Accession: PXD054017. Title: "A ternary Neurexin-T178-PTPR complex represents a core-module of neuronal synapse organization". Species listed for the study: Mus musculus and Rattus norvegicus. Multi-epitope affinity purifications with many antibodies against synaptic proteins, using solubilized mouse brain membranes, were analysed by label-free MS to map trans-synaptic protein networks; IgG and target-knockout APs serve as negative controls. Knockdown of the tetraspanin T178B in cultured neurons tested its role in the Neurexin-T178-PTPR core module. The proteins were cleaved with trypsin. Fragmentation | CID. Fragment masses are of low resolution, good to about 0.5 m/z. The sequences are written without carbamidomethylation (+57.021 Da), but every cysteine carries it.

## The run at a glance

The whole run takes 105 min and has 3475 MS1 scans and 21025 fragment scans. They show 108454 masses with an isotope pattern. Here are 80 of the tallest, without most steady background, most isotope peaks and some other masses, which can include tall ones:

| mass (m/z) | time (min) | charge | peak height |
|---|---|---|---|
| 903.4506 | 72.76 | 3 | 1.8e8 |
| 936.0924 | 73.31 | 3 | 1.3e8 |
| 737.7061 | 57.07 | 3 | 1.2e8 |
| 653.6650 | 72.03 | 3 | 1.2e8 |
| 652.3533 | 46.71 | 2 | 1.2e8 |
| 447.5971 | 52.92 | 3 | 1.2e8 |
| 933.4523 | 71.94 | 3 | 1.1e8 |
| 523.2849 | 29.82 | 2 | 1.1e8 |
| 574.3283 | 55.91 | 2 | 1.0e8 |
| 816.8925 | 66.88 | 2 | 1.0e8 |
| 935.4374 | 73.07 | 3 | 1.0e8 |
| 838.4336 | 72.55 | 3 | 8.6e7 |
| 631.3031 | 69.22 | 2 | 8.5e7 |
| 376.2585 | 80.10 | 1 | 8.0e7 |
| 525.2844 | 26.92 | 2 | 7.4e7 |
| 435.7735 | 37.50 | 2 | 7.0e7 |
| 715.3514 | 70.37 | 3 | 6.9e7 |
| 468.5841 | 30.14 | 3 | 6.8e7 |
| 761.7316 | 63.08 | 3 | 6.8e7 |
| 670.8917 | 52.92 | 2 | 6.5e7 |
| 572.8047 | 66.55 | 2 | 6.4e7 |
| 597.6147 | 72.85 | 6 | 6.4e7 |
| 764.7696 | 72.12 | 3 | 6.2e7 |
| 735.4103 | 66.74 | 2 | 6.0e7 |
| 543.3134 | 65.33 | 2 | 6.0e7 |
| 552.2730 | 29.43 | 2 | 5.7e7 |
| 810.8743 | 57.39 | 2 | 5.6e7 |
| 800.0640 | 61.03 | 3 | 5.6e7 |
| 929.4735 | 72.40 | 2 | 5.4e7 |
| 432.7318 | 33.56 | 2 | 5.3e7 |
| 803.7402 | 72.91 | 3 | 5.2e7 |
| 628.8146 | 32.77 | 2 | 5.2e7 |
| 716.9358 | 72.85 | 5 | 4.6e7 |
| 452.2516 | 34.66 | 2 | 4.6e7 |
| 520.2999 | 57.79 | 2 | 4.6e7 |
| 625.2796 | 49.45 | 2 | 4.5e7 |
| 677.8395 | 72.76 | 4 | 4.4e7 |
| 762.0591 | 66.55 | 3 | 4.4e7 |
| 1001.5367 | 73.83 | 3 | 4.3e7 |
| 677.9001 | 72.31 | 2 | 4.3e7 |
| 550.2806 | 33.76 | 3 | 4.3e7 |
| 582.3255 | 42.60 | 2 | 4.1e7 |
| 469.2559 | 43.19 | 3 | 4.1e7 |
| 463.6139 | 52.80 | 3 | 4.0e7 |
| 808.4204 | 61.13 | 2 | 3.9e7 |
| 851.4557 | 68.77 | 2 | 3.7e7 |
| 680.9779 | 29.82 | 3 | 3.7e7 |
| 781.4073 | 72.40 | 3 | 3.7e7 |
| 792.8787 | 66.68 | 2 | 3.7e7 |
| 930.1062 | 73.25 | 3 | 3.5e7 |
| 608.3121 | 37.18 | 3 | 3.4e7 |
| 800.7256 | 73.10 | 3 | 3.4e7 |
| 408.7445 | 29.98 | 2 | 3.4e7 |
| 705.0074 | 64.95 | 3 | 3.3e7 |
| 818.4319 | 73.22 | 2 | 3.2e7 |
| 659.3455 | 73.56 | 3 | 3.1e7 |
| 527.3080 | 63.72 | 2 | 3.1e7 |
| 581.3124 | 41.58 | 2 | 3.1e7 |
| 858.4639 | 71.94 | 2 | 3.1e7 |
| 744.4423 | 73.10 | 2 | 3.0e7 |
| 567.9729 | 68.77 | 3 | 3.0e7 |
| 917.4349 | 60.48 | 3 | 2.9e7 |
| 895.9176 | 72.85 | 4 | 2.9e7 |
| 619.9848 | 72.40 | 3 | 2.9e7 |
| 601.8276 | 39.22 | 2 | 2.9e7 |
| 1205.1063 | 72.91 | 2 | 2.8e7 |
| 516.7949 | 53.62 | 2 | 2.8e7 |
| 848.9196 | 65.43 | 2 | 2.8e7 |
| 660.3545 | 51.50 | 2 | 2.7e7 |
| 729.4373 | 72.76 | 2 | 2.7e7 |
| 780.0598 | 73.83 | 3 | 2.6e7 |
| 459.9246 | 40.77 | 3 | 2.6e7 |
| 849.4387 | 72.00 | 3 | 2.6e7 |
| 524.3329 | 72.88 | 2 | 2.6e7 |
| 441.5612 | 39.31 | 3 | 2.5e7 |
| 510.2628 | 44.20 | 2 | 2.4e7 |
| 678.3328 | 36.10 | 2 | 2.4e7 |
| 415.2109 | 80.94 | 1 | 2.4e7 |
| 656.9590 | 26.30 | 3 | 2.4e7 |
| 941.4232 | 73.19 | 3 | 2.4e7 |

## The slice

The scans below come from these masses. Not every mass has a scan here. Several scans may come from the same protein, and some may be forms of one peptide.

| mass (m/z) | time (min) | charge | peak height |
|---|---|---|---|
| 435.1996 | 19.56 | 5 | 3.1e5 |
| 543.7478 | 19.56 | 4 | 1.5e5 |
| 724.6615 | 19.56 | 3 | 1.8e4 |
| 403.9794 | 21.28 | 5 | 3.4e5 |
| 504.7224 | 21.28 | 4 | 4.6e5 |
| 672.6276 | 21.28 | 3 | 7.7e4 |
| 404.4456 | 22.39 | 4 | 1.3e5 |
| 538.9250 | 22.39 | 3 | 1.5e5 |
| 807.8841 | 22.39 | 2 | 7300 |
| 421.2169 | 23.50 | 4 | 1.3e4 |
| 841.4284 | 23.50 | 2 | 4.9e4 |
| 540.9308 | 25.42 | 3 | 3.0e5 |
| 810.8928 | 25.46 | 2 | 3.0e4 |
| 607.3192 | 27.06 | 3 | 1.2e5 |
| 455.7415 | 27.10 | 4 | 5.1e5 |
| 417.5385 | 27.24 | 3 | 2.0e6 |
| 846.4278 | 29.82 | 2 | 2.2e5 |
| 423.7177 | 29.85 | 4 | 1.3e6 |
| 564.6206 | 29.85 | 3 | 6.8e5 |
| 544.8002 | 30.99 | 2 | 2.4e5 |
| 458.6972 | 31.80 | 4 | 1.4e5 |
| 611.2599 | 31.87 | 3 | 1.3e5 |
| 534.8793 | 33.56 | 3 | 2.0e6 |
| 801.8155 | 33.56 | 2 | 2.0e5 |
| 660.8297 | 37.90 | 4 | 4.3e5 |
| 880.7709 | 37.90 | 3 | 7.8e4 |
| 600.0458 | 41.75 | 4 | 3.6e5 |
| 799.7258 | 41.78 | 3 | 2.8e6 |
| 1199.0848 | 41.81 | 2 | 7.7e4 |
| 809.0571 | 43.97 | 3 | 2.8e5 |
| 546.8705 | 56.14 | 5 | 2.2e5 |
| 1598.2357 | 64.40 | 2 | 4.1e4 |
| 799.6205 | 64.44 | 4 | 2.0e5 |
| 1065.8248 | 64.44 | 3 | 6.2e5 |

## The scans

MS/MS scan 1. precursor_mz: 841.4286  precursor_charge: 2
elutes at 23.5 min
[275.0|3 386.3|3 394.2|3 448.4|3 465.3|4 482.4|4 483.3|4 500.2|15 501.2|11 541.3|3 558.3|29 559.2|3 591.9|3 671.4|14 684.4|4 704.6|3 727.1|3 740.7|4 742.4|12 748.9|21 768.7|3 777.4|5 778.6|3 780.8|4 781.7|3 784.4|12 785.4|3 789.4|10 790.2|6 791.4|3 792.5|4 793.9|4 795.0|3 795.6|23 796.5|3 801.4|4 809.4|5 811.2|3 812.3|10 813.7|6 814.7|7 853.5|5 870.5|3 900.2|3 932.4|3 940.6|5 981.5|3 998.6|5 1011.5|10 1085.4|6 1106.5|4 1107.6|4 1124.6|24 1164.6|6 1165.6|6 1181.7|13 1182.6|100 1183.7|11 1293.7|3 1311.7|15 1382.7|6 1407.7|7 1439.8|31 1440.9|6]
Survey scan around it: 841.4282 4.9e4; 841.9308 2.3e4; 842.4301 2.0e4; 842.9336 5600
Interpretation: NKGAEPSQQALGPEQK
Probability correct: 99%
Alternatives: -
Assignments:
[275.0|3(?) 386.3|3(y3-H2O) 394.2|3(?) 448.4|3(?) 465.3|4(?) 482.4|4(b5-H2O) 483.3|4(?) 500.2|15(b5) 501.2|11(y4) 541.3|3(y5-NH3) 558.3|29(y5) 559.2|3(y5 isotope) 591.9|3(?) 671.4|14(y6) 684.4|4(b7) 704.6|3(?) 727.1|3(?) 740.7|4(?) 742.4|12(y7) 748.9|21(?) 768.7|3(?) 777.4|5(?) 778.6|3(?) 780.8|4(?) 781.7|3(?) 784.4|12(y15 2+ or a8) 785.4|3(?) 789.4|10(?) 790.2|6(?) 791.4|3(?) 792.5|4(?) 793.9|4(?) 795.0|3(?) 795.6|23(?) 796.5|3(?) 801.4|4(?) 809.4|5(?) 811.2|3(?) 812.3|10(b8) 813.7|6(?) 814.7|7(?) 853.5|5(y8-NH3) 870.5|3(y8) 900.2|3(?) 932.4|3(?) 940.6|5(b9) 981.5|3(y9-NH3) 998.6|5(y9) 1011.5|10(b10) 1085.4|6(?) 1106.5|4(b11-H2O) 1107.6|4(?) 1124.6|24(b11) 1164.6|6(?) 1165.6|6(y11-NH3) 1181.7|13(b12) 1182.6|100(y11) 1183.7|11(y11 isotope) 1293.7|3(y12-H2O) 1311.7|15(y12) 1382.7|6(y13) 1407.7|7(b14) 1439.8|31(y14) 1440.9|6(y14 isotope)]

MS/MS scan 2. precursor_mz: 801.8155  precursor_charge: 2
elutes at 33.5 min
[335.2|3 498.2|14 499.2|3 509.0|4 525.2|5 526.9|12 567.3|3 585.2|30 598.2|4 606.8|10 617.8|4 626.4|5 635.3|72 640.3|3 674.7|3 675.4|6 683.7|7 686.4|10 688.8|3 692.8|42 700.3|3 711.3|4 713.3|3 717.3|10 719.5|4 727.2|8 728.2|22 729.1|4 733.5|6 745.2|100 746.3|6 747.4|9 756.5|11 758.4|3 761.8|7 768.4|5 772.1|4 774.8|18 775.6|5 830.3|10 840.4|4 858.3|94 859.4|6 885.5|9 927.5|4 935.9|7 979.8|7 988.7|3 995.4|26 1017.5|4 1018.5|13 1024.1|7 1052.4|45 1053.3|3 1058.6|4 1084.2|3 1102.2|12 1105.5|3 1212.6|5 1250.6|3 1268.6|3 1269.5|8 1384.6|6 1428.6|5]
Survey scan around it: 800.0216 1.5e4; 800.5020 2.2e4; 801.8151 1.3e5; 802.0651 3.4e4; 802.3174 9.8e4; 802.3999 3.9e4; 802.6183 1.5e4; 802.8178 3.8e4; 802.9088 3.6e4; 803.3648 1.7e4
Interpretation: FADGCGHLCSYCR
Probability correct: 99%
Alternatives: -
Assignments:
[335.2|3(y2) 498.2|14(y3) 499.2|3(y3 isotope) 509.0|4(?) 525.2|5(?) 526.9|12(y8 2+) 567.3|3(y4-H2O) 585.2|30(y4) 598.2|4(?) 606.8|10(y9 2+) 617.8|4(?) 626.4|5(?) 635.3|72(y10 2+) 640.3|3(?) 674.7|3(?) 675.4|6(?) 683.7|7(?) 686.4|10(?) 688.8|3(?) 692.8|42(y11 2+) 700.3|3(?) 711.3|4(?) 713.3|3(?) 717.3|10(a7) 719.5|4(?) 727.2|8(b7-H2O or y5-H2O) 728.2|22(y5-NH3 or y12 2+) 729.1|4(?) 733.5|6(?) 745.2|100(y5 or b7) 746.3|6(?) 747.4|9(?) 756.5|11(?) 758.4|3(?) 761.8|7(?) 768.4|5(?) 772.1|4(?) 774.8|18(?) 775.6|5(?) 830.3|10(a8) 840.4|4(?) 858.3|94(y6) 859.4|6(y6 isotope) 885.5|9(?) 927.5|4(?) 935.9|7(?) 979.8|7(?) 988.7|3(?) 995.4|26(y7) 1017.5|4(?) 1018.5|13(b9) 1024.1|7(?) 1052.4|45(y8) 1053.3|3(y8 isotope) 1058.6|4(?) 1084.2|3(?) 1102.2|12(?) 1105.5|3(b10) 1212.6|5(y9) 1250.6|3(b11-H2O) 1268.6|3(b11) 1269.5|8(y10) 1384.6|6(y11) 1428.6|5(b12)]

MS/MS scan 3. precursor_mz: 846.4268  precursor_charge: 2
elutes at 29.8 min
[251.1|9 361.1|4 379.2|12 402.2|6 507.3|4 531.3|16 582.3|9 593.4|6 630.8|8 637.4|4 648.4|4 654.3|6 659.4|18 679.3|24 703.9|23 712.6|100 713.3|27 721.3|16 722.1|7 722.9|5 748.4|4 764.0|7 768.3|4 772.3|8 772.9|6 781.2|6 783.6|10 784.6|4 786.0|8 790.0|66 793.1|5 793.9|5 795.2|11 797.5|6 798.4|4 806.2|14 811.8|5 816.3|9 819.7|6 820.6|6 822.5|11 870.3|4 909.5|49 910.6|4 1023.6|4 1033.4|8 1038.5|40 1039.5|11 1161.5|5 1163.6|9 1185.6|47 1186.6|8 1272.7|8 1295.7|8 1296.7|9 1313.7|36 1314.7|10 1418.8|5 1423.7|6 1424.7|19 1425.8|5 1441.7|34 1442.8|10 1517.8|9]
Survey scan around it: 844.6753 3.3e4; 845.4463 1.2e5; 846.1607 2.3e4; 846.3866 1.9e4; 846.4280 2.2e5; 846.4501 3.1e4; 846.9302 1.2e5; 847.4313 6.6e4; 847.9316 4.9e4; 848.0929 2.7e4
Interpretation: LHQQFESYKEQVR
Probability correct: 99%
Alternatives: -
Assignments:
[251.1|9(b2) 361.1|4(b3-H2O) 379.2|12(b3) 402.2|6(y3) 507.3|4(b4) 531.3|16(y4) 582.3|9(?) 593.4|6(y9 2+) 630.8|8(?) 637.4|4(?) 648.4|4(y10-H2O 2+) 654.3|6(b5) 659.4|18(y5) 679.3|24(?) 703.9|23(?) 712.6|100(y11-H2O 2+) 713.3|27(?) 721.3|16(y11 2+) 722.1|7(?) 722.9|5(?) 748.4|4(?) 764.0|7(?) 768.3|4(?) 772.3|8(?) 772.9|6(?) 781.2|6(?) 783.6|10(?) 784.6|4(?) 786.0|8(?) 790.0|66(y12 2+) 793.1|5(?) 793.9|5(?) 795.2|11(?) 797.5|6(?) 798.4|4(?) 806.2|14(?) 811.8|5(?) 816.3|9(?) 819.7|6(?) 820.6|6(?) 822.5|11(y6) 870.3|4(b7) 909.5|49(y7) 910.6|4(y7 isotope) 1023.6|4(?) 1033.4|8(b8) 1038.5|40(y8) 1039.5|11(y8 isotope) 1161.5|5(b9) 1163.6|9(?) 1185.6|47(y9) 1186.6|8(y9 isotope) 1272.7|8(b10-H2O) 1295.7|8(y10-H2O) 1296.7|9(y10-NH3) 1313.7|36(y10) 1314.7|10(y10 isotope) 1418.8|5(?) 1423.7|6(y11-H2O) 1424.7|19(y11-NH3) 1425.8|5(y11-NH3 isotope) 1441.7|34(y11) 1442.8|10(y11 isotope) 1517.8|9(b12)]

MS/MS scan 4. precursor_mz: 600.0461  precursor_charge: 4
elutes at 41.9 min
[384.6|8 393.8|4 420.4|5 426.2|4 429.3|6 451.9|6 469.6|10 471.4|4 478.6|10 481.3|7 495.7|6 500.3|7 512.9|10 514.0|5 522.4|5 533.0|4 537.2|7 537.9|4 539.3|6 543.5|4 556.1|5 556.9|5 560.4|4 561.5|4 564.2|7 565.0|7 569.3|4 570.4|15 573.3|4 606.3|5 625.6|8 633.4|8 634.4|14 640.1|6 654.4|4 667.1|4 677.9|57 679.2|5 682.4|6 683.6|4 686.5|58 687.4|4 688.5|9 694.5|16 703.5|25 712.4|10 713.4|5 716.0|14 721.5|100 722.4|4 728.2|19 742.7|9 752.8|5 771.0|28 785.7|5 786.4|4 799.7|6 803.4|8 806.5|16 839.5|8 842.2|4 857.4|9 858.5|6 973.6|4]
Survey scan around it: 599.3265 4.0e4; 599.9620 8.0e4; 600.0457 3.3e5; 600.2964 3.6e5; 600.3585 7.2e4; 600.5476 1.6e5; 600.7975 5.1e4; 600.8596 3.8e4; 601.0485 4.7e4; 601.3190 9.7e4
Interpretation: SQTPLSTAAVSSQDTASHGAPLDR
Probability correct: 99%
Alternatives: -
Assignments:
[384.6|8(?) 393.8|4(?) 420.4|5(?) 426.2|4(?) 429.3|6(?) 451.9|6(?) 469.6|10(?) 471.4|4(?) 478.6|10(?) 481.3|7(?) 495.7|6(?) 500.3|7(y4) 512.9|10(y10 2+) 514.0|5(?) 522.4|5(?) 533.0|4(?) 537.2|7(?) 537.9|4(?) 539.3|6(?) 543.5|4(?) 556.1|5(?) 556.9|5(?) 560.4|4(?) 561.5|4(?) 564.2|7(?) 565.0|7(?) 569.3|4(?) 570.4|15(y11 2+) 573.3|4(?) 606.3|5(?) 625.6|8(?) 633.4|8(?) 634.4|14(y12 2+) 640.1|6(?) 654.4|4(?) 667.1|4(?) 677.9|57(y13 2+) 679.2|5(?) 682.4|6(?) 683.6|4(?) 686.5|58(?) 687.4|4(?) 688.5|9(?) 694.5|16(y21 3+) 703.5|25(?) 712.4|10(y14-H2O 2+) 713.4|5(?) 716.0|14(?) 721.5|100(y14 2+) 722.4|4(?) 728.2|19(y22 3+) 742.7|9(?) 752.8|5(?) 771.0|28(y15 2+ or y23 3+) 785.7|5(?) 786.4|4(b8) 799.7|6(?) 803.4|8(?) 806.5|16(y16 2+) 839.5|8(?) 842.2|4(?) 857.4|9(b9) 858.5|6(b9 isotope) 973.6|4(?)]

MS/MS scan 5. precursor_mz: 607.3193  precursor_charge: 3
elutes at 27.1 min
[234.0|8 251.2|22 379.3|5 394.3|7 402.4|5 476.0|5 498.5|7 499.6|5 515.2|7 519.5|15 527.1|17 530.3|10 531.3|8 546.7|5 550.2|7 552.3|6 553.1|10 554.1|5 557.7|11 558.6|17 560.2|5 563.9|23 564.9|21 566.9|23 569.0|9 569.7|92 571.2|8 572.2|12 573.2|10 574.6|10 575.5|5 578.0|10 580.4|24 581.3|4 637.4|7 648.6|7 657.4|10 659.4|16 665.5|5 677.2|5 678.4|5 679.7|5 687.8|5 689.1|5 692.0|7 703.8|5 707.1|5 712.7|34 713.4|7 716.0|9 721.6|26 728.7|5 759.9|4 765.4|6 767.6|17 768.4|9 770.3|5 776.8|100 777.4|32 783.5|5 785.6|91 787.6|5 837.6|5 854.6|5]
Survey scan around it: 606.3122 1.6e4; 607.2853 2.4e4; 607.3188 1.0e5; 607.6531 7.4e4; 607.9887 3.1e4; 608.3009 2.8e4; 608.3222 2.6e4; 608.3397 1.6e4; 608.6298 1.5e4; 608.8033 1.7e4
Compared with scan 3, this peptide measures about 128.10 Da heavier. Recurring here: scan 3's b2 and b3. Shifted by that mass, divided by the ion's charge: that scan's y3 to 530.3 (y4 here), y4 to 659.4 (y5 here), y5 to 787.6 (y6 here), y9 2+ to 657.4 (y10 2+ here), y11 2+ to 785.6 (y12 2+ here).
Interpretation: LHQQFESYKEQVRK
Probability correct: 99%
Alternatives: -
Assignments:
[234.0|8(?) 251.2|22(b2) 379.3|5(b3) 394.3|7(?) 402.4|5(y3) 476.0|5(?) 498.5|7(?) 499.6|5(?) 515.2|7(?) 519.5|15(y8 2+) 527.1|17(?) 530.3|10(y4) 531.3|8(?) 546.7|5(?) 550.2|7(?) 552.3|6(?) 553.1|10(?) 554.1|5(?) 557.7|11(?) 558.6|17(?) 560.2|5(?) 563.9|23(?) 564.9|21(?) 566.9|23(?) 569.0|9(?) 569.7|92(y13 3+) 571.2|8(?) 572.2|12(?) 573.2|10(?) 574.6|10(?) 575.5|5(?) 578.0|10(?) 580.4|24(?) 581.3|4(?) 637.4|7(?) 648.6|7(?) 657.4|10(y10 2+) 659.4|16(y5) 665.5|5(?) 677.2|5(?) 678.4|5(?) 679.7|5(?) 687.8|5(?) 689.1|5(?) 692.0|7(?) 703.8|5(?) 707.1|5(?) 712.7|34(?) 713.4|7(?) 716.0|9(?) 721.6|26(y11 2+) 728.7|5(?) 759.9|4(?) 765.4|6(b6-H2O) 767.6|17(?) 768.4|9(?) 770.3|5(?) 776.8|100(?) 777.4|32(?) 783.5|5(b6) 785.6|91(y12 2+) 787.6|5(y6) 837.6|5(b13 2+) 854.6|5(?)]

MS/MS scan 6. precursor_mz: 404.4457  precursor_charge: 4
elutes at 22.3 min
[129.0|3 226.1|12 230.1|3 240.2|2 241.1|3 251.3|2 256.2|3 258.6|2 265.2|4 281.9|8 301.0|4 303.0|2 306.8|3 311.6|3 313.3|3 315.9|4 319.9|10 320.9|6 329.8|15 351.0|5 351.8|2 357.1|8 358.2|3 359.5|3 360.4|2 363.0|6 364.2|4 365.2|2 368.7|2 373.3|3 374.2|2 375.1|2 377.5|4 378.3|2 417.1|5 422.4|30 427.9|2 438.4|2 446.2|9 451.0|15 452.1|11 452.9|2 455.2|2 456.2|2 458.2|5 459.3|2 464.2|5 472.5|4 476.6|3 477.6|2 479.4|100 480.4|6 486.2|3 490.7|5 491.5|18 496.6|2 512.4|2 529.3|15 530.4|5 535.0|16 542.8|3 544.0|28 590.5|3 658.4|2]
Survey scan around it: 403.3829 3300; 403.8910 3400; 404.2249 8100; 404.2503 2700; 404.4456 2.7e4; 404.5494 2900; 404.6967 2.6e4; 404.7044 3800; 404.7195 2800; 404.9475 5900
Interpretation: KPSSEEGGPDRNWR
Probability correct: 99%
Alternatives: -
Assignments:
[129.0|3(?) 226.1|12(b2) 230.1|3(?) 240.2|2(?) 241.1|3(?) 251.3|2(?) 256.2|3(?) 258.6|2(?) 265.2|4(?) 281.9|8(?) 301.0|4(?) 303.0|2(?) 306.8|3(?) 311.6|3(?) 313.3|3(b3) 315.9|4(?) 319.9|10(y8 3+) 320.9|6(?) 329.8|15(b6 2+) 351.0|5(?) 351.8|2(?) 357.1|8(?) 358.2|3(?) 359.5|3(?) 360.4|2(?) 363.0|6(?) 364.2|4(?) 365.2|2(?) 368.7|2(?) 373.3|3(?) 374.2|2(?) 375.1|2(?) 377.5|4(?) 378.3|2(?) 417.1|5(?) 422.4|30(y6 2+) 427.9|2(?) 438.4|2(?) 446.2|9(?) 451.0|15(y7 2+) 452.1|11(?) 452.9|2(?) 455.2|2(?) 456.2|2(?) 458.2|5(?) 459.3|2(?) 464.2|5(?) 472.5|4(?) 476.6|3(?) 477.6|2(?) 479.4|100(y8 2+) 480.4|6(?) 486.2|3(?) 490.7|5(?) 491.5|18(?) 496.6|2(?) 512.4|2(?) 529.3|15(b5) 530.4|5(b5 isotope) 535.0|16(y9-H2O 2+) 542.8|3(?) 544.0|28(y9 2+) 590.5|3(?) 658.4|2(b6)]

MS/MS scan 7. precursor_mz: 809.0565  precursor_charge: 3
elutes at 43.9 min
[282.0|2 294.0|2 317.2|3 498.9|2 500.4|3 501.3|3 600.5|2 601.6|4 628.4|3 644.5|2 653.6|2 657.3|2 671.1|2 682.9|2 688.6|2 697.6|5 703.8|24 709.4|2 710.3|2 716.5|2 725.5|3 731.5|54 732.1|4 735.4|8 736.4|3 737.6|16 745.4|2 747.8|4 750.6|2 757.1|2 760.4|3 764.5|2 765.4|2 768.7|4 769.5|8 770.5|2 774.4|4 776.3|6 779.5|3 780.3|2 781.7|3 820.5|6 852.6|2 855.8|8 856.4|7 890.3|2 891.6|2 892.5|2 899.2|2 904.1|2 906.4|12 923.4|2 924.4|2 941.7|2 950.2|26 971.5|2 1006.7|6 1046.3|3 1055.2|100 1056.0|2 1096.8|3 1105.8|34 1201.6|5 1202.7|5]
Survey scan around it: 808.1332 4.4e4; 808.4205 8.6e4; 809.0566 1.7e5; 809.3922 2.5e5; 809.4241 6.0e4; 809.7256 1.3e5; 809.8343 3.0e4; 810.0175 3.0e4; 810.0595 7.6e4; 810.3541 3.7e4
Interpretation: SQTPLSTAAVSS[Formyl]QDTASHGAPLDR
Probability correct: 30%
Alternatives: SQTPLSTAAVS[Formyl]SQDTASHGAPLDR (30%); SQTPLSTAAVSSQDT[Formyl]ASHGAPLDR (20%)
Assignments (top candidate):
[282.0|2(?) 294.0|2(?) 317.2|3(b3) 498.9|2(?) 500.4|3(y4) 501.3|3(?) 600.5|2(?) 601.6|4(?) 628.4|3(y6) 644.5|2(?) 653.6|2(?) 657.3|2(?) 671.1|2(?) 682.9|2(?) 688.6|2(?) 697.6|5(?) 703.8|24(y21 3+) 709.4|2(?) 710.3|2(?) 716.5|2(?) 725.5|3(?) 731.5|54(y22-H2O 3+) 732.1|4(?) 735.4|8(y14 2+) 736.4|3(?) 737.6|16(y22 3+) 745.4|2(?) 747.8|4(?) 750.6|2(?) 757.1|2(?) 760.4|3(?) 764.5|2(?) 765.4|2(?) 768.7|4(?) 769.5|8(b8-NH3) 770.5|2(b8-NH3 isotope) 774.4|4(?) 776.3|6(?) 779.5|3(?) 780.3|2(?) 781.7|3(?) 820.5|6(y16 2+) 852.6|2(?) 855.8|8(y17 2+) 856.4|7(?) 890.3|2(?) 891.6|2(?) 892.5|2(?) 899.2|2(?) 904.1|2(?) 906.4|12(y18 2+ or y9-NH3) 923.4|2(y9) 924.4|2(?) 941.7|2(?) 950.2|26(y19 2+) 971.5|2(?) 1006.7|6(?) 1046.3|3(?) 1055.2|100(y21 2+) 1056.0|2(?) 1096.8|3(?) 1105.8|34(y22 2+) 1201.6|5(?) 1202.7|5(?)]

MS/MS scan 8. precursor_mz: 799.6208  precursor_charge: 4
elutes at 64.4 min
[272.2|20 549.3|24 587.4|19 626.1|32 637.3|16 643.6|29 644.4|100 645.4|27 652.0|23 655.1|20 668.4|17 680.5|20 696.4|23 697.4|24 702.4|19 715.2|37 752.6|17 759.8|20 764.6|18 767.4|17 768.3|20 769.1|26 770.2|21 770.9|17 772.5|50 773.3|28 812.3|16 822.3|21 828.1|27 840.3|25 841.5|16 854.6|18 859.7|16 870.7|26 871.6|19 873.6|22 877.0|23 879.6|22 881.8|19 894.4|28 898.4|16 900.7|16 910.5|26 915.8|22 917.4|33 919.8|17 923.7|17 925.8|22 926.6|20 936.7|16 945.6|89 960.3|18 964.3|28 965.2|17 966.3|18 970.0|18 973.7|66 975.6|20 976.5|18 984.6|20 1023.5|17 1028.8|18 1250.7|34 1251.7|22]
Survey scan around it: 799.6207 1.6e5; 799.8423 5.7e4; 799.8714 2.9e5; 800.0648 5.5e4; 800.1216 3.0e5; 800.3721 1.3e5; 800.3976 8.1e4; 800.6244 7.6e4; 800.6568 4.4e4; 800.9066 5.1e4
Interpretation: SGAWFFGSGPQQPSQDGTLSDTATGAGSEVPR
Probability correct: 90%
Alternatives: -
Assignments:
[272.2|20(y2) 549.3|24(b5) 587.4|19(y5) 626.1|32(b12 2+) 637.3|16(?) 643.6|29(?) 644.4|100(y6) 645.4|27(y6 isotope) 652.0|23(?) 655.1|20(?) 668.4|17(a6) 680.5|20(?) 696.4|23(b6) 697.4|24(y7-H2O) 702.4|19(?) 715.2|37(?) 752.6|17(?) 759.8|20(y16 2+) 764.6|18(?) 767.4|17(?) 768.3|20(?) 769.1|26(?) 770.2|21(?) 770.9|17(?) 772.5|50(y8) 773.3|28(y8 isotope) 812.3|16(?) 822.3|21(?) 828.1|27(?) 840.3|25(?) 841.5|16(?) 854.6|18(?) 859.7|16(?) 870.7|26(?) 871.6|19(?) 873.6|22(y9) 877.0|23(?) 879.6|22(?) 881.8|19(y18 2+) 894.4|28(?) 898.4|16(?) 900.7|16(?) 910.5|26(?) 915.8|22(?) 917.4|33(?) 919.8|17(?) 923.7|17(?) 925.8|22(?) 926.6|20(?) 936.7|16(?) 945.6|89(?) 960.3|18(?) 964.3|28(?) 965.2|17(?) 966.3|18(?) 970.0|18(?) 973.7|66(y20 2+) 975.6|20(?) 976.5|18(?) 984.6|20(?) 1023.5|17(?) 1028.8|18(?) 1250.7|34(b12 or y26 2+) 1251.7|22(?)]

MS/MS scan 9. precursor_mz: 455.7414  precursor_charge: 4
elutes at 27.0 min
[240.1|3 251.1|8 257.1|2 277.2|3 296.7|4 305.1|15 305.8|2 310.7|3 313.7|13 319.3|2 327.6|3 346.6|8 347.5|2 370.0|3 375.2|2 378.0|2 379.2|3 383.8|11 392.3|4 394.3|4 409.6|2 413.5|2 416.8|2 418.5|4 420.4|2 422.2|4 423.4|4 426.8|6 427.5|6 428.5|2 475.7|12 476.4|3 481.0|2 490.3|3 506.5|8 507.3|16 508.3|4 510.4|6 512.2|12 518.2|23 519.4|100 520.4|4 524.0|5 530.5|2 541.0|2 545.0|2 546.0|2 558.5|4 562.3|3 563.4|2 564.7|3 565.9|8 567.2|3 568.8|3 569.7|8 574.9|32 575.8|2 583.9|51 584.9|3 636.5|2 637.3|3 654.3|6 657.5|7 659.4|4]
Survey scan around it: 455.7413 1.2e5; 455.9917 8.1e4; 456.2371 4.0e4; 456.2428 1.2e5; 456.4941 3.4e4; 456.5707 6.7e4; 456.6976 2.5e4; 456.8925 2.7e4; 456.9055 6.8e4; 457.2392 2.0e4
The same neutral mass as scan 5, in a different charge state and at about the same time. Shared peaks include scan 5's b2, b3, y5 and y8 2+.
Interpretation: LHQQFESYKEQVRK
Probability correct: 99%
Alternatives: -
Assignments:
[240.1|3(?) 251.1|8(b2) 257.1|2(?) 277.2|3(?) 296.7|4(?) 305.1|15(?) 305.8|2(?) 310.7|3(?) 313.7|13(?) 319.3|2(?) 327.6|3(?) 346.6|8(?) 347.5|2(?) 370.0|3(?) 375.2|2(?) 378.0|2(?) 379.2|3(b3) 383.8|11(?) 392.3|4(?) 394.3|4(?) 409.6|2(?) 413.5|2(?) 416.8|2(?) 418.5|4(?) 420.4|2(?) 422.2|4(?) 423.4|4(?) 426.8|6(?) 427.5|6(?) 428.5|2(?) 475.7|12(?) 476.4|3(?) 481.0|2(?) 490.3|3(?) 506.5|8(?) 507.3|16(b4) 508.3|4(b4 isotope) 510.4|6(?) 512.2|12(y4-H2O) 518.2|23(?) 519.4|100(y8 2+) 520.4|4(?) 524.0|5(?) 530.5|2(?) 541.0|2(?) 545.0|2(?) 546.0|2(?) 558.5|4(?) 562.3|3(?) 563.4|2(?) 564.7|3(?) 565.9|8(?) 567.2|3(?) 568.8|3(?) 569.7|8(?) 574.9|32(y9-H2O 2+) 575.8|2(?) 583.9|51(y9 2+) 584.9|3(?) 636.5|2(?) 637.3|3(?) 654.3|6(b5) 657.5|7(?) 659.4|4(y5)]

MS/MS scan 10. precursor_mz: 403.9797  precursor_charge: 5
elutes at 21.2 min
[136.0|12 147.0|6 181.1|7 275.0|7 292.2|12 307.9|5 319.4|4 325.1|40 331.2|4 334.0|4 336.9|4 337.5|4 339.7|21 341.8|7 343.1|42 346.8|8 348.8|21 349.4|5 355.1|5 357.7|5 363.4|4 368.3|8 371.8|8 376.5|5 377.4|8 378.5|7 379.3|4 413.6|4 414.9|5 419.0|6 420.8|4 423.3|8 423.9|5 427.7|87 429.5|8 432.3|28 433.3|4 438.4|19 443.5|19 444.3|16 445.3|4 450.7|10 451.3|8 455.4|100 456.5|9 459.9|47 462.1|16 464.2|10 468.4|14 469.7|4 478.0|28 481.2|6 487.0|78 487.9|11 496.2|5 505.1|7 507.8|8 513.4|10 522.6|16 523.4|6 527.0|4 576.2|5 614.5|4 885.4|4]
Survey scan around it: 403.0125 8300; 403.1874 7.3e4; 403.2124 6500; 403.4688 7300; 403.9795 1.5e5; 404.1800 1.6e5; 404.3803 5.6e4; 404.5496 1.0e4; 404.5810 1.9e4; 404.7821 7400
Interpretation: YQGEHKDDAPTCGICHK
Probability correct: 99%
Alternatives: -
Assignments:
[136.0|12(imm Y) 147.0|6(y1) 181.1|7(?) 275.0|7(?) 292.2|12(b2) 307.9|5(?) 319.4|4(?) 325.1|40(y8 3+ or b8 3+) 331.2|4(?) 334.0|4(?) 336.9|4(?) 337.5|4(?) 339.7|21(?) 341.8|7(?) 343.1|42(?) 346.8|8(?) 348.8|21(?) 349.4|5(?) 355.1|5(?) 357.7|5(?) 363.4|4(?) 368.3|8(?) 371.8|8(?) 376.5|5(?) 377.4|8(?) 378.5|7(?) 379.3|4(?) 413.6|4(?) 414.9|5(?) 419.0|6(?) 420.8|4(?) 423.3|8(?) 423.9|5(?) 427.7|87(?) 429.5|8(?) 432.3|28(?) 433.3|4(?) 438.4|19(y7 2+) 443.5|19(?) 444.3|16(?) 445.3|4(?) 450.7|10(?) 451.3|8(?) 455.4|100(?) 456.5|9(?) 459.9|47(?) 462.1|16(?) 464.2|10(?) 468.4|14(b12 3+) 469.7|4(?) 478.0|28(?) 481.2|6(?) 487.0|78(y8 2+ or b8 2+) 487.9|11(?) 496.2|5(?) 505.1|7(?) 507.8|8(?) 513.4|10(?) 522.6|16(b9 2+ or y9 2+) 523.4|6(?) 527.0|4(?) 576.2|5(?) 614.5|4(?) 885.4|4(?)]

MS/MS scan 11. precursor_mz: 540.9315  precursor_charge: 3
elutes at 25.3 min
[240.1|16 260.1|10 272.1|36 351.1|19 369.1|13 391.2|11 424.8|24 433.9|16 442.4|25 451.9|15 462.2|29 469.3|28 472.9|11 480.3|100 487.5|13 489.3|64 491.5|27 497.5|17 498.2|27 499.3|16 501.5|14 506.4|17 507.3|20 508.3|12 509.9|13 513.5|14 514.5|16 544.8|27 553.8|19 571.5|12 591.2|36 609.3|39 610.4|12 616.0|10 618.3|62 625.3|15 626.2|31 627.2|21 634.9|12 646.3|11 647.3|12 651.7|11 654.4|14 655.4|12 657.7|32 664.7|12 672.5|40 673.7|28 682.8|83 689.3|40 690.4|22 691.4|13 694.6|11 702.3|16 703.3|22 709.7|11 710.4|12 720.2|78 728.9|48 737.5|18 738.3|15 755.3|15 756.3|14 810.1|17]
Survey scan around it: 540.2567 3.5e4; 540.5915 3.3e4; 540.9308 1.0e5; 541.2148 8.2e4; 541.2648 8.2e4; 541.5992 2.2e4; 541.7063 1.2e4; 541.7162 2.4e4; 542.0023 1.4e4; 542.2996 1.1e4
Interpretation: QKEEEEKEEAMLK
Probability correct: 99%
Alternatives: -
Assignments:
[240.1|16(b2-NH3) 260.1|10(y2) 272.1|36(?) 351.1|19(?) 369.1|13(?) 391.2|11(y3) 424.8|24(y7 2+) 433.9|16(?) 442.4|25(?) 451.9|15(?) 462.2|29(y4) 469.3|28(?) 472.9|11(?) 480.3|100(?) 487.5|13(?) 489.3|64(y8 2+) 491.5|27(?) 497.5|17(?) 498.2|27(?) 499.3|16(?) 501.5|14(?) 506.4|17(?) 507.3|20(?) 508.3|12(?) 509.9|13(?) 513.5|14(?) 514.5|16(?) 544.8|27(?) 553.8|19(y9 2+) 571.5|12(?) 591.2|36(y5) 609.3|39(?) 610.4|12(?) 616.0|10(b10 2+) 618.3|62(y10 2+) 625.3|15(?) 626.2|31(b5-H2O) 627.2|21(?) 634.9|12(?) 646.3|11(?) 647.3|12(?) 651.7|11(?) 654.4|14(?) 655.4|12(?) 657.7|32(?) 664.7|12(?) 672.5|40(?) 673.7|28(?) 682.8|83(y11 2+) 689.3|40(?) 690.4|22(?) 691.4|13(?) 694.6|11(?) 702.3|16(?) 703.3|22(?) 709.7|11(?) 710.4|12(?) 720.2|78(y6) 728.9|48(b12-H2O 2+) 737.5|18(?) 738.3|15(?) 755.3|15(?) 756.3|14(?) 810.1|17(?)]

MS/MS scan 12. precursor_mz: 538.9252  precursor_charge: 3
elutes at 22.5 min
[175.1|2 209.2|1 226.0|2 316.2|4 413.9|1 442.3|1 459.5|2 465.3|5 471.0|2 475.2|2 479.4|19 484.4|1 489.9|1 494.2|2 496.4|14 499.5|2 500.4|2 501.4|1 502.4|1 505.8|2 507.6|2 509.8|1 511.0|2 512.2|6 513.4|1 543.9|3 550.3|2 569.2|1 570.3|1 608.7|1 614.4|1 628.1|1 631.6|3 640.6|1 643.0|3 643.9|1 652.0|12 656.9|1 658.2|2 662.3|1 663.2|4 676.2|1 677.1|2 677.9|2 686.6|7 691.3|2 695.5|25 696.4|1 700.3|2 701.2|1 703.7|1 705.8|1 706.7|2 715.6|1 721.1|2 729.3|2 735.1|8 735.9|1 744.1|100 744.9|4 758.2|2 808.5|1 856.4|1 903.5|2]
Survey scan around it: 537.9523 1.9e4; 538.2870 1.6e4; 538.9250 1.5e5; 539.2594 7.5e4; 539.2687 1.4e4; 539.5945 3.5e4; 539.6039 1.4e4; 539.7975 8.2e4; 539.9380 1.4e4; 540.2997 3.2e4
The same neutral mass as scan 6, in a different charge state and at about the same time. The peaks in common include scan 6's b2, b6, y8 2+ and y9 2+.
Interpretation: KPSSEEGGPDRNWR
Probability correct: 99%
Alternatives: -
Assignments:
[175.1|2(?) 209.2|1(?) 226.0|2(b2) 316.2|4(y4 2+) 413.9|1(?) 442.3|1(?) 459.5|2(?) 465.3|5(?) 471.0|2(?) 475.2|2(?) 479.4|19(y8 2+) 484.4|1(?) 489.9|1(?) 494.2|2(?) 496.4|14(y13 3+) 499.5|2(?) 500.4|2(?) 501.4|1(?) 502.4|1(?) 505.8|2(?) 507.6|2(?) 509.8|1(?) 511.0|2(?) 512.2|6(b5-NH3) 513.4|1(b5-NH3 isotope) 543.9|3(y9 2+) 550.3|2(?) 569.2|1(?) 570.3|1(?) 608.7|1(?) 614.4|1(?) 628.1|1(?) 631.6|3(?) 640.6|1(?) 643.0|3(y11-H2O 2+) 643.9|1(?) 652.0|12(y11 2+) 656.9|1(?) 658.2|2(b6) 662.3|1(?) 663.2|4(?) 676.2|1(?) 677.1|2(?) 677.9|2(?) 686.6|7(?) 691.3|2(?) 695.5|25(y12 2+) 696.4|1(?) 700.3|2(?) 701.2|1(?) 703.7|1(?) 705.8|1(?) 706.7|2(?) 715.6|1(?) 721.1|2(?) 729.3|2(?) 735.1|8(y13-H2O 2+ or y13-NH3 2+) 735.9|1(?) 744.1|100(y13 2+) 744.9|4(?) 758.2|2(?) 808.5|1(?) 856.4|1(?) 903.5|2(?)]

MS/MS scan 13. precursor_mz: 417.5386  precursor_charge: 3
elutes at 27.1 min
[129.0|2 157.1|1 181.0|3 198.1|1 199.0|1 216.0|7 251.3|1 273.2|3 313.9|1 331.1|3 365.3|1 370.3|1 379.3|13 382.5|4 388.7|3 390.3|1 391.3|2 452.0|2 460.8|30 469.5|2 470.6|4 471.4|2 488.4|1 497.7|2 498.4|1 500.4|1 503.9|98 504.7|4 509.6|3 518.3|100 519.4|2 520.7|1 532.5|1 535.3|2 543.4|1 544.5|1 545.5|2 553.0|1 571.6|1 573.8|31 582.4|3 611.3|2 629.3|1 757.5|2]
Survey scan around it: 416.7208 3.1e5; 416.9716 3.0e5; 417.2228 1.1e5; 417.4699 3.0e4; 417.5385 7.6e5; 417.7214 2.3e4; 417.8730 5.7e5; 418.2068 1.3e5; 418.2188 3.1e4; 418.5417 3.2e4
Interpretation: SQDYPDRLEK
Probability correct: 99%
Alternatives: -
Assignments:
[129.0|2(y1-H2O) 157.1|1(?) 181.0|3(?) 198.1|1(?) 199.0|1(?) 216.0|7(b2) 251.3|1(?) 273.2|3(y4 2+) 313.9|1(?) 331.1|3(b3) 365.3|1(?) 370.3|1(?) 379.3|13(y6 2+) 382.5|4(?) 388.7|3(y9 3+) 390.3|1(?) 391.3|2(?) 452.0|2(?) 460.8|30(y7 2+) 469.5|2(?) 470.6|4(?) 471.4|2(?) 488.4|1(?) 497.7|2(?) 498.4|1(?) 500.4|1(?) 503.9|98(?) 504.7|4(?) 509.6|3(?) 518.3|100(y8 2+) 519.4|2(?) 520.7|1(?) 532.5|1(?) 535.3|2(?) 543.4|1(?) 544.5|1(?) 545.5|2(?) 553.0|1(?) 571.6|1(?) 573.8|31(?) 582.4|3(y9 2+) 611.3|2(?) 629.3|1(?) 757.5|2(?)]

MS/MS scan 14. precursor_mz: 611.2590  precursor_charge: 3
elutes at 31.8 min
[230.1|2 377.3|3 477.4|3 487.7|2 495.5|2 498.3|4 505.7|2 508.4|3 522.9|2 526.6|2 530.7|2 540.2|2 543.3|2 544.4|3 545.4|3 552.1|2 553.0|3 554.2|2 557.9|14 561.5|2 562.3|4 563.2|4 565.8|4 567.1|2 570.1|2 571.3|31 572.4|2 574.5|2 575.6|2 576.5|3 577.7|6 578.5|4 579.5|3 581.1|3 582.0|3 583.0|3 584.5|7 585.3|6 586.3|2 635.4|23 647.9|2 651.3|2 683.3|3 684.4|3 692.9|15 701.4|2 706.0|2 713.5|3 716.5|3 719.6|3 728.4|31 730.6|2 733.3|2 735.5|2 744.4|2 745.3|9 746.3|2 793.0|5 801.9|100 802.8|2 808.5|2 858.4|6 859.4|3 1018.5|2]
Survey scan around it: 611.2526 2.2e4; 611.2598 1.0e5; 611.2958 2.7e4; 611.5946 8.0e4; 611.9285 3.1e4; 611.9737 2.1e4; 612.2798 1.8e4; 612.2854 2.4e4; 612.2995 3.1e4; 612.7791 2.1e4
Compared with scan 2, the neutral mass is about 229.14 Da heavier. Recurring here: that scan's y6, y10 2+ and y11 2+.
Interpretation: TKFADGCGHLCSYCR
Probability correct: 99%
Alternatives: -
Assignments:
[230.1|2(b2) 377.3|3(b3) 477.4|3(?) 487.7|2(?) 495.5|2(?) 498.3|4(?) 505.7|2(?) 508.4|3(?) 522.9|2(?) 526.6|2(?) 530.7|2(?) 540.2|2(?) 543.3|2(?) 544.4|3(b10 2+) 545.4|3(?) 552.1|2(?) 553.0|3(?) 554.2|2(?) 557.9|14(?) 561.5|2(?) 562.3|4(?) 563.2|4(?) 565.8|4(?) 567.1|2(?) 570.1|2(?) 571.3|31(?) 572.4|2(?) 574.5|2(?) 575.6|2(?) 576.5|3(?) 577.7|6(?) 578.5|4(?) 579.5|3(?) 581.1|3(?) 582.0|3(?) 583.0|3(?) 584.5|7(?) 585.3|6(?) 586.3|2(?) 635.4|23(y10 2+) 647.9|2(?) 651.3|2(?) 683.3|3(?) 684.4|3(?) 692.9|15(y11 2+) 701.4|2(?) 706.0|2(?) 713.5|3(?) 716.5|3(?) 719.6|3(?) 728.4|31(y12 2+) 730.6|2(?) 733.3|2(?) 735.5|2(?) 744.4|2(?) 745.3|9(y5) 746.3|2(y5 isotope) 793.0|5(?) 801.9|100(y13 2+) 802.8|2(?) 808.5|2(?) 858.4|6(y6) 859.4|3(y6 isotope) 1018.5|2(?)]

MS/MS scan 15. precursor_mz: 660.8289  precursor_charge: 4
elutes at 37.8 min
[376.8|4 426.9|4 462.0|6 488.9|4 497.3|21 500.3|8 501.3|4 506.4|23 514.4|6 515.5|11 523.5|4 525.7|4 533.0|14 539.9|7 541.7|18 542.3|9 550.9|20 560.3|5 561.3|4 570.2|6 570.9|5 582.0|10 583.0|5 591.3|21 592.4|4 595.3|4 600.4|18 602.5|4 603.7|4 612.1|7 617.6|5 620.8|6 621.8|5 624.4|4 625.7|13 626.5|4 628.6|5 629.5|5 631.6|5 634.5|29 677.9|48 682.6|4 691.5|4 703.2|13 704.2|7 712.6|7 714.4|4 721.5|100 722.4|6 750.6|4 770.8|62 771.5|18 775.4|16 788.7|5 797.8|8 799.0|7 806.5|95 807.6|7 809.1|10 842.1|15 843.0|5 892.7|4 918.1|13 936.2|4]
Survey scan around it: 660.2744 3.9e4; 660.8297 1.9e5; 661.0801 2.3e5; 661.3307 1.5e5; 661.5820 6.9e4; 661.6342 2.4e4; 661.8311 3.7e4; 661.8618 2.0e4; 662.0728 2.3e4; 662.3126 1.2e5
Against scan 4, this peptide measures about 243.13 Da heavier. Shared peaks include scan 4's y4, y12 2+, y13 2+, y14 2+ and y16 2+.
Interpretation: SRSQTPLSTAAVSSQDTASHGAPLDR
Probability correct: 99%
Alternatives: -
Assignments:
[376.8|4(?) 426.9|4(?) 462.0|6(?) 488.9|4(?) 497.3|21(?) 500.3|8(y4) 501.3|4(?) 506.4|23(?) 514.4|6(?) 515.5|11(b10 2+) 523.5|4(?) 525.7|4(?) 533.0|14(?) 539.9|7(?) 541.7|18(?) 542.3|9(b5-H2O) 550.9|20(b11 2+) 560.3|5(b5) 561.3|4(?) 570.2|6(?) 570.9|5(?) 582.0|10(?) 583.0|5(?) 591.3|21(?) 592.4|4(?) 595.3|4(?) 600.4|18(b12 2+) 602.5|4(?) 603.7|4(?) 612.1|7(?) 617.6|5(?) 620.8|6(?) 621.8|5(?) 624.4|4(?) 625.7|13(?) 626.5|4(?) 628.6|5(?) 629.5|5(?) 631.6|5(?) 634.5|29(y12 2+) 677.9|48(y13 2+) 682.6|4(?) 691.5|4(?) 703.2|13(?) 704.2|7(?) 712.6|7(?) 714.4|4(?) 721.5|100(y14 2+) 722.4|6(?) 750.6|4(?) 770.8|62(y15 2+ or y23 3+) 771.5|18(?) 775.4|16(?) 788.7|5(?) 797.8|8(?) 799.0|7(?) 806.5|95(y16 2+) 807.6|7(?) 809.1|10(b16 2+) 842.1|15(y17 2+) 843.0|5(?) 892.7|4(?) 918.1|13(?) 936.2|4(?)]

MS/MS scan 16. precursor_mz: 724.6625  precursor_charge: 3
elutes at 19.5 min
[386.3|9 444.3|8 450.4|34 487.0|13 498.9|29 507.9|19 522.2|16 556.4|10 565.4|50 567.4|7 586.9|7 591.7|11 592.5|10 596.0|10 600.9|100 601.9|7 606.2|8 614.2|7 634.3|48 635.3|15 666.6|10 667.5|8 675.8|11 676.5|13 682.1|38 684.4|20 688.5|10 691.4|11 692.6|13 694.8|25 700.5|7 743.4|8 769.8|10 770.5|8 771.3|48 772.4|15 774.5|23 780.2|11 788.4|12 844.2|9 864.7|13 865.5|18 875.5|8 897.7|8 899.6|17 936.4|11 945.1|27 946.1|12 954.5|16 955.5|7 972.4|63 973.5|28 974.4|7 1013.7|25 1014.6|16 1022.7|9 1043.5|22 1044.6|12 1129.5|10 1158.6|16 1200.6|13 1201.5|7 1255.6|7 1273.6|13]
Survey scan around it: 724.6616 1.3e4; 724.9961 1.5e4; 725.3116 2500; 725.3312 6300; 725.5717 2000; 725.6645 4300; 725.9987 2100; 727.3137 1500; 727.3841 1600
Interpretation: RYQGEHKDDAPTCGICHK
Probability correct: 99%
Alternatives: -
Assignments:
[386.3|9(b6 2+) 444.3|8(y3) 450.4|34(b7 2+) 487.0|13(?) 498.9|29(?) 507.9|19(?) 522.2|16(y9 2+) 556.4|10(b9-H2O 2+) 565.4|50(b9 2+) 567.4|7(?) 586.9|7(?) 591.7|11(?) 592.5|10(?) 596.0|10(?) 600.9|100(b10 2+) 601.9|7(?) 606.2|8(?) 614.2|7(y5) 634.3|48(b5) 635.3|15(b5 isotope) 666.6|10(?) 667.5|8(?) 675.8|11(?) 676.5|13(?) 682.1|38(?) 684.4|20(?) 688.5|10(?) 691.4|11(?) 692.6|13(?) 694.8|25(?) 700.5|7(?) 743.4|8(a6) 769.8|10(y13 2+) 770.5|8(?) 771.3|48(b6) 772.4|15(b6 isotope) 774.5|23(y6) 780.2|11(b13 2+) 788.4|12(?) 844.2|9(?) 864.7|13(?) 865.5|18(?) 875.5|8(y7) 897.7|8(?) 899.6|17(b7) 936.4|11(?) 945.1|27(b16 2+) 946.1|12(?) 954.5|16(y8-H2O) 955.5|7(?) 972.4|63(y8) 973.5|28(y8 isotope) 974.4|7(?) 1013.7|25(b17 2+) 1014.6|16(?) 1022.7|9(?) 1043.5|22(y9) 1044.6|12(y9 isotope) 1129.5|10(b9) 1158.6|16(y10) 1200.6|13(b10) 1201.5|7(b10 isotope) 1255.6|7(y11-H2O) 1273.6|13(y11)]

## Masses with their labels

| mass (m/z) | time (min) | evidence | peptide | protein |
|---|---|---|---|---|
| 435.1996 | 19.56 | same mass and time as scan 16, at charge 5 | RYQGEHKDDAPTCGICHK | Rims1 |
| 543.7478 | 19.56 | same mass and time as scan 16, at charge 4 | RYQGEHKDDAPTCGICHK | Rims1 |
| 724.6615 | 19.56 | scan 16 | RYQGEHKDDAPTCGICHK | Rims1 |
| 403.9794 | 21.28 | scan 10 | YQGEHKDDAPTCGICHK | Rims1 |
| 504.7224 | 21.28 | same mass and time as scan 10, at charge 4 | YQGEHKDDAPTCGICHK | Rims1 |
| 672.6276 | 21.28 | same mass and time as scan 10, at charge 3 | YQGEHKDDAPTCGICHK | Rims1 |
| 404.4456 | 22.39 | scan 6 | KPSSEEGGPDRNWR | Rims1 |
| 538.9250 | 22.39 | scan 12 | KPSSEEGGPDRNWR | Rims1 |
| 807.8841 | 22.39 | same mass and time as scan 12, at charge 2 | KPSSEEGGPDRNWR | Rims1 |
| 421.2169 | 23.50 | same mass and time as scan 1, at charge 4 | NKGAEPSQQALGPEQK | Rims1 |
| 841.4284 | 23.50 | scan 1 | NKGAEPSQQALGPEQK | Rims1 |
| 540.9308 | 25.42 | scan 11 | QKEEEEKEEAMLK | Rims1 |
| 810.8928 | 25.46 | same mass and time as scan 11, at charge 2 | QKEEEEKEEAMLK | Rims1 |
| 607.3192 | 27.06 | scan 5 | LHQQFESYKEQVRK | Rims1 |
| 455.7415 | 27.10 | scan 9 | LHQQFESYKEQVRK | Rims1 |
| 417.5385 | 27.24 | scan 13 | SQDYPDRLEK | Rims1 |
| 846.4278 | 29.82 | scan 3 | LHQQFESYKEQVR | Rims1 |
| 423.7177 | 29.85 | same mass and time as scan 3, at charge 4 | LHQQFESYKEQVR | Rims1 |
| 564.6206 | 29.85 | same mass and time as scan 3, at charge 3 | LHQQFESYKEQVR | Rims1 |
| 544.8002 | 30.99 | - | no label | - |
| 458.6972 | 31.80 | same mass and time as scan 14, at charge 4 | TKFADGCGHLCSYCR | Rims1 |
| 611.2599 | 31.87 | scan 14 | TKFADGCGHLCSYCR | Rims1 |
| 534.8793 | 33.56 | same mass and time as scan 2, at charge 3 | FADGCGHLCSYCR | Rims1 |
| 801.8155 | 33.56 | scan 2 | FADGCGHLCSYCR | Rims1 |
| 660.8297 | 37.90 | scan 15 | SRSQTPLSTAAVSSQDTASHGAPLDR | Rims1 |
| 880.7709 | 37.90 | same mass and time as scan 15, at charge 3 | SRSQTPLSTAAVSSQDTASHGAPLDR | Rims1 |
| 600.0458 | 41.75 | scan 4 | SQTPLSTAAVSSQDTASHGAPLDR | Rims1 |
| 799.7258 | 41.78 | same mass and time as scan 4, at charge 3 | SQTPLSTAAVSSQDTASHGAPLDR | Rims1 |
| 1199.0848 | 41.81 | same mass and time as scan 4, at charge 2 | SQTPLSTAAVSSQDTASHGAPLDR | Rims1 |
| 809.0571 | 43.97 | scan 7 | SQTPLSTAAVSS[Formyl]QDTASHGAPLDR (site uncertain) | Rims1 |
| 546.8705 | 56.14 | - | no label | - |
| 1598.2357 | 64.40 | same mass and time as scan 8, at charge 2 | SGAWFFGSGPQQPSQDGTLSDTATGAGSEVPR | Rims1 |
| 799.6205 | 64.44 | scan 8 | SGAWFFGSGPQQPSQDGTLSDTATGAGSEVPR | Rims1 |
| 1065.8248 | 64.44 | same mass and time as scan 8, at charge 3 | SGAWFFGSGPQQPSQDGTLSDTATGAGSEVPR | Rims1 |

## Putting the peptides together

- Scans 1, 2, 3, 4, 5, 6, 7, 8, 9, 10, 11, 12, 13, 14, 15 and 16: 13 peptides of Regulating synaptic membrane exocytosis protein 1 (Rims1, Q99NE5, Mus musculus). These scans cover residues 43-55, 93-120, 127-159, 198-229, 239-280 and 346-355 of its 1463 residues.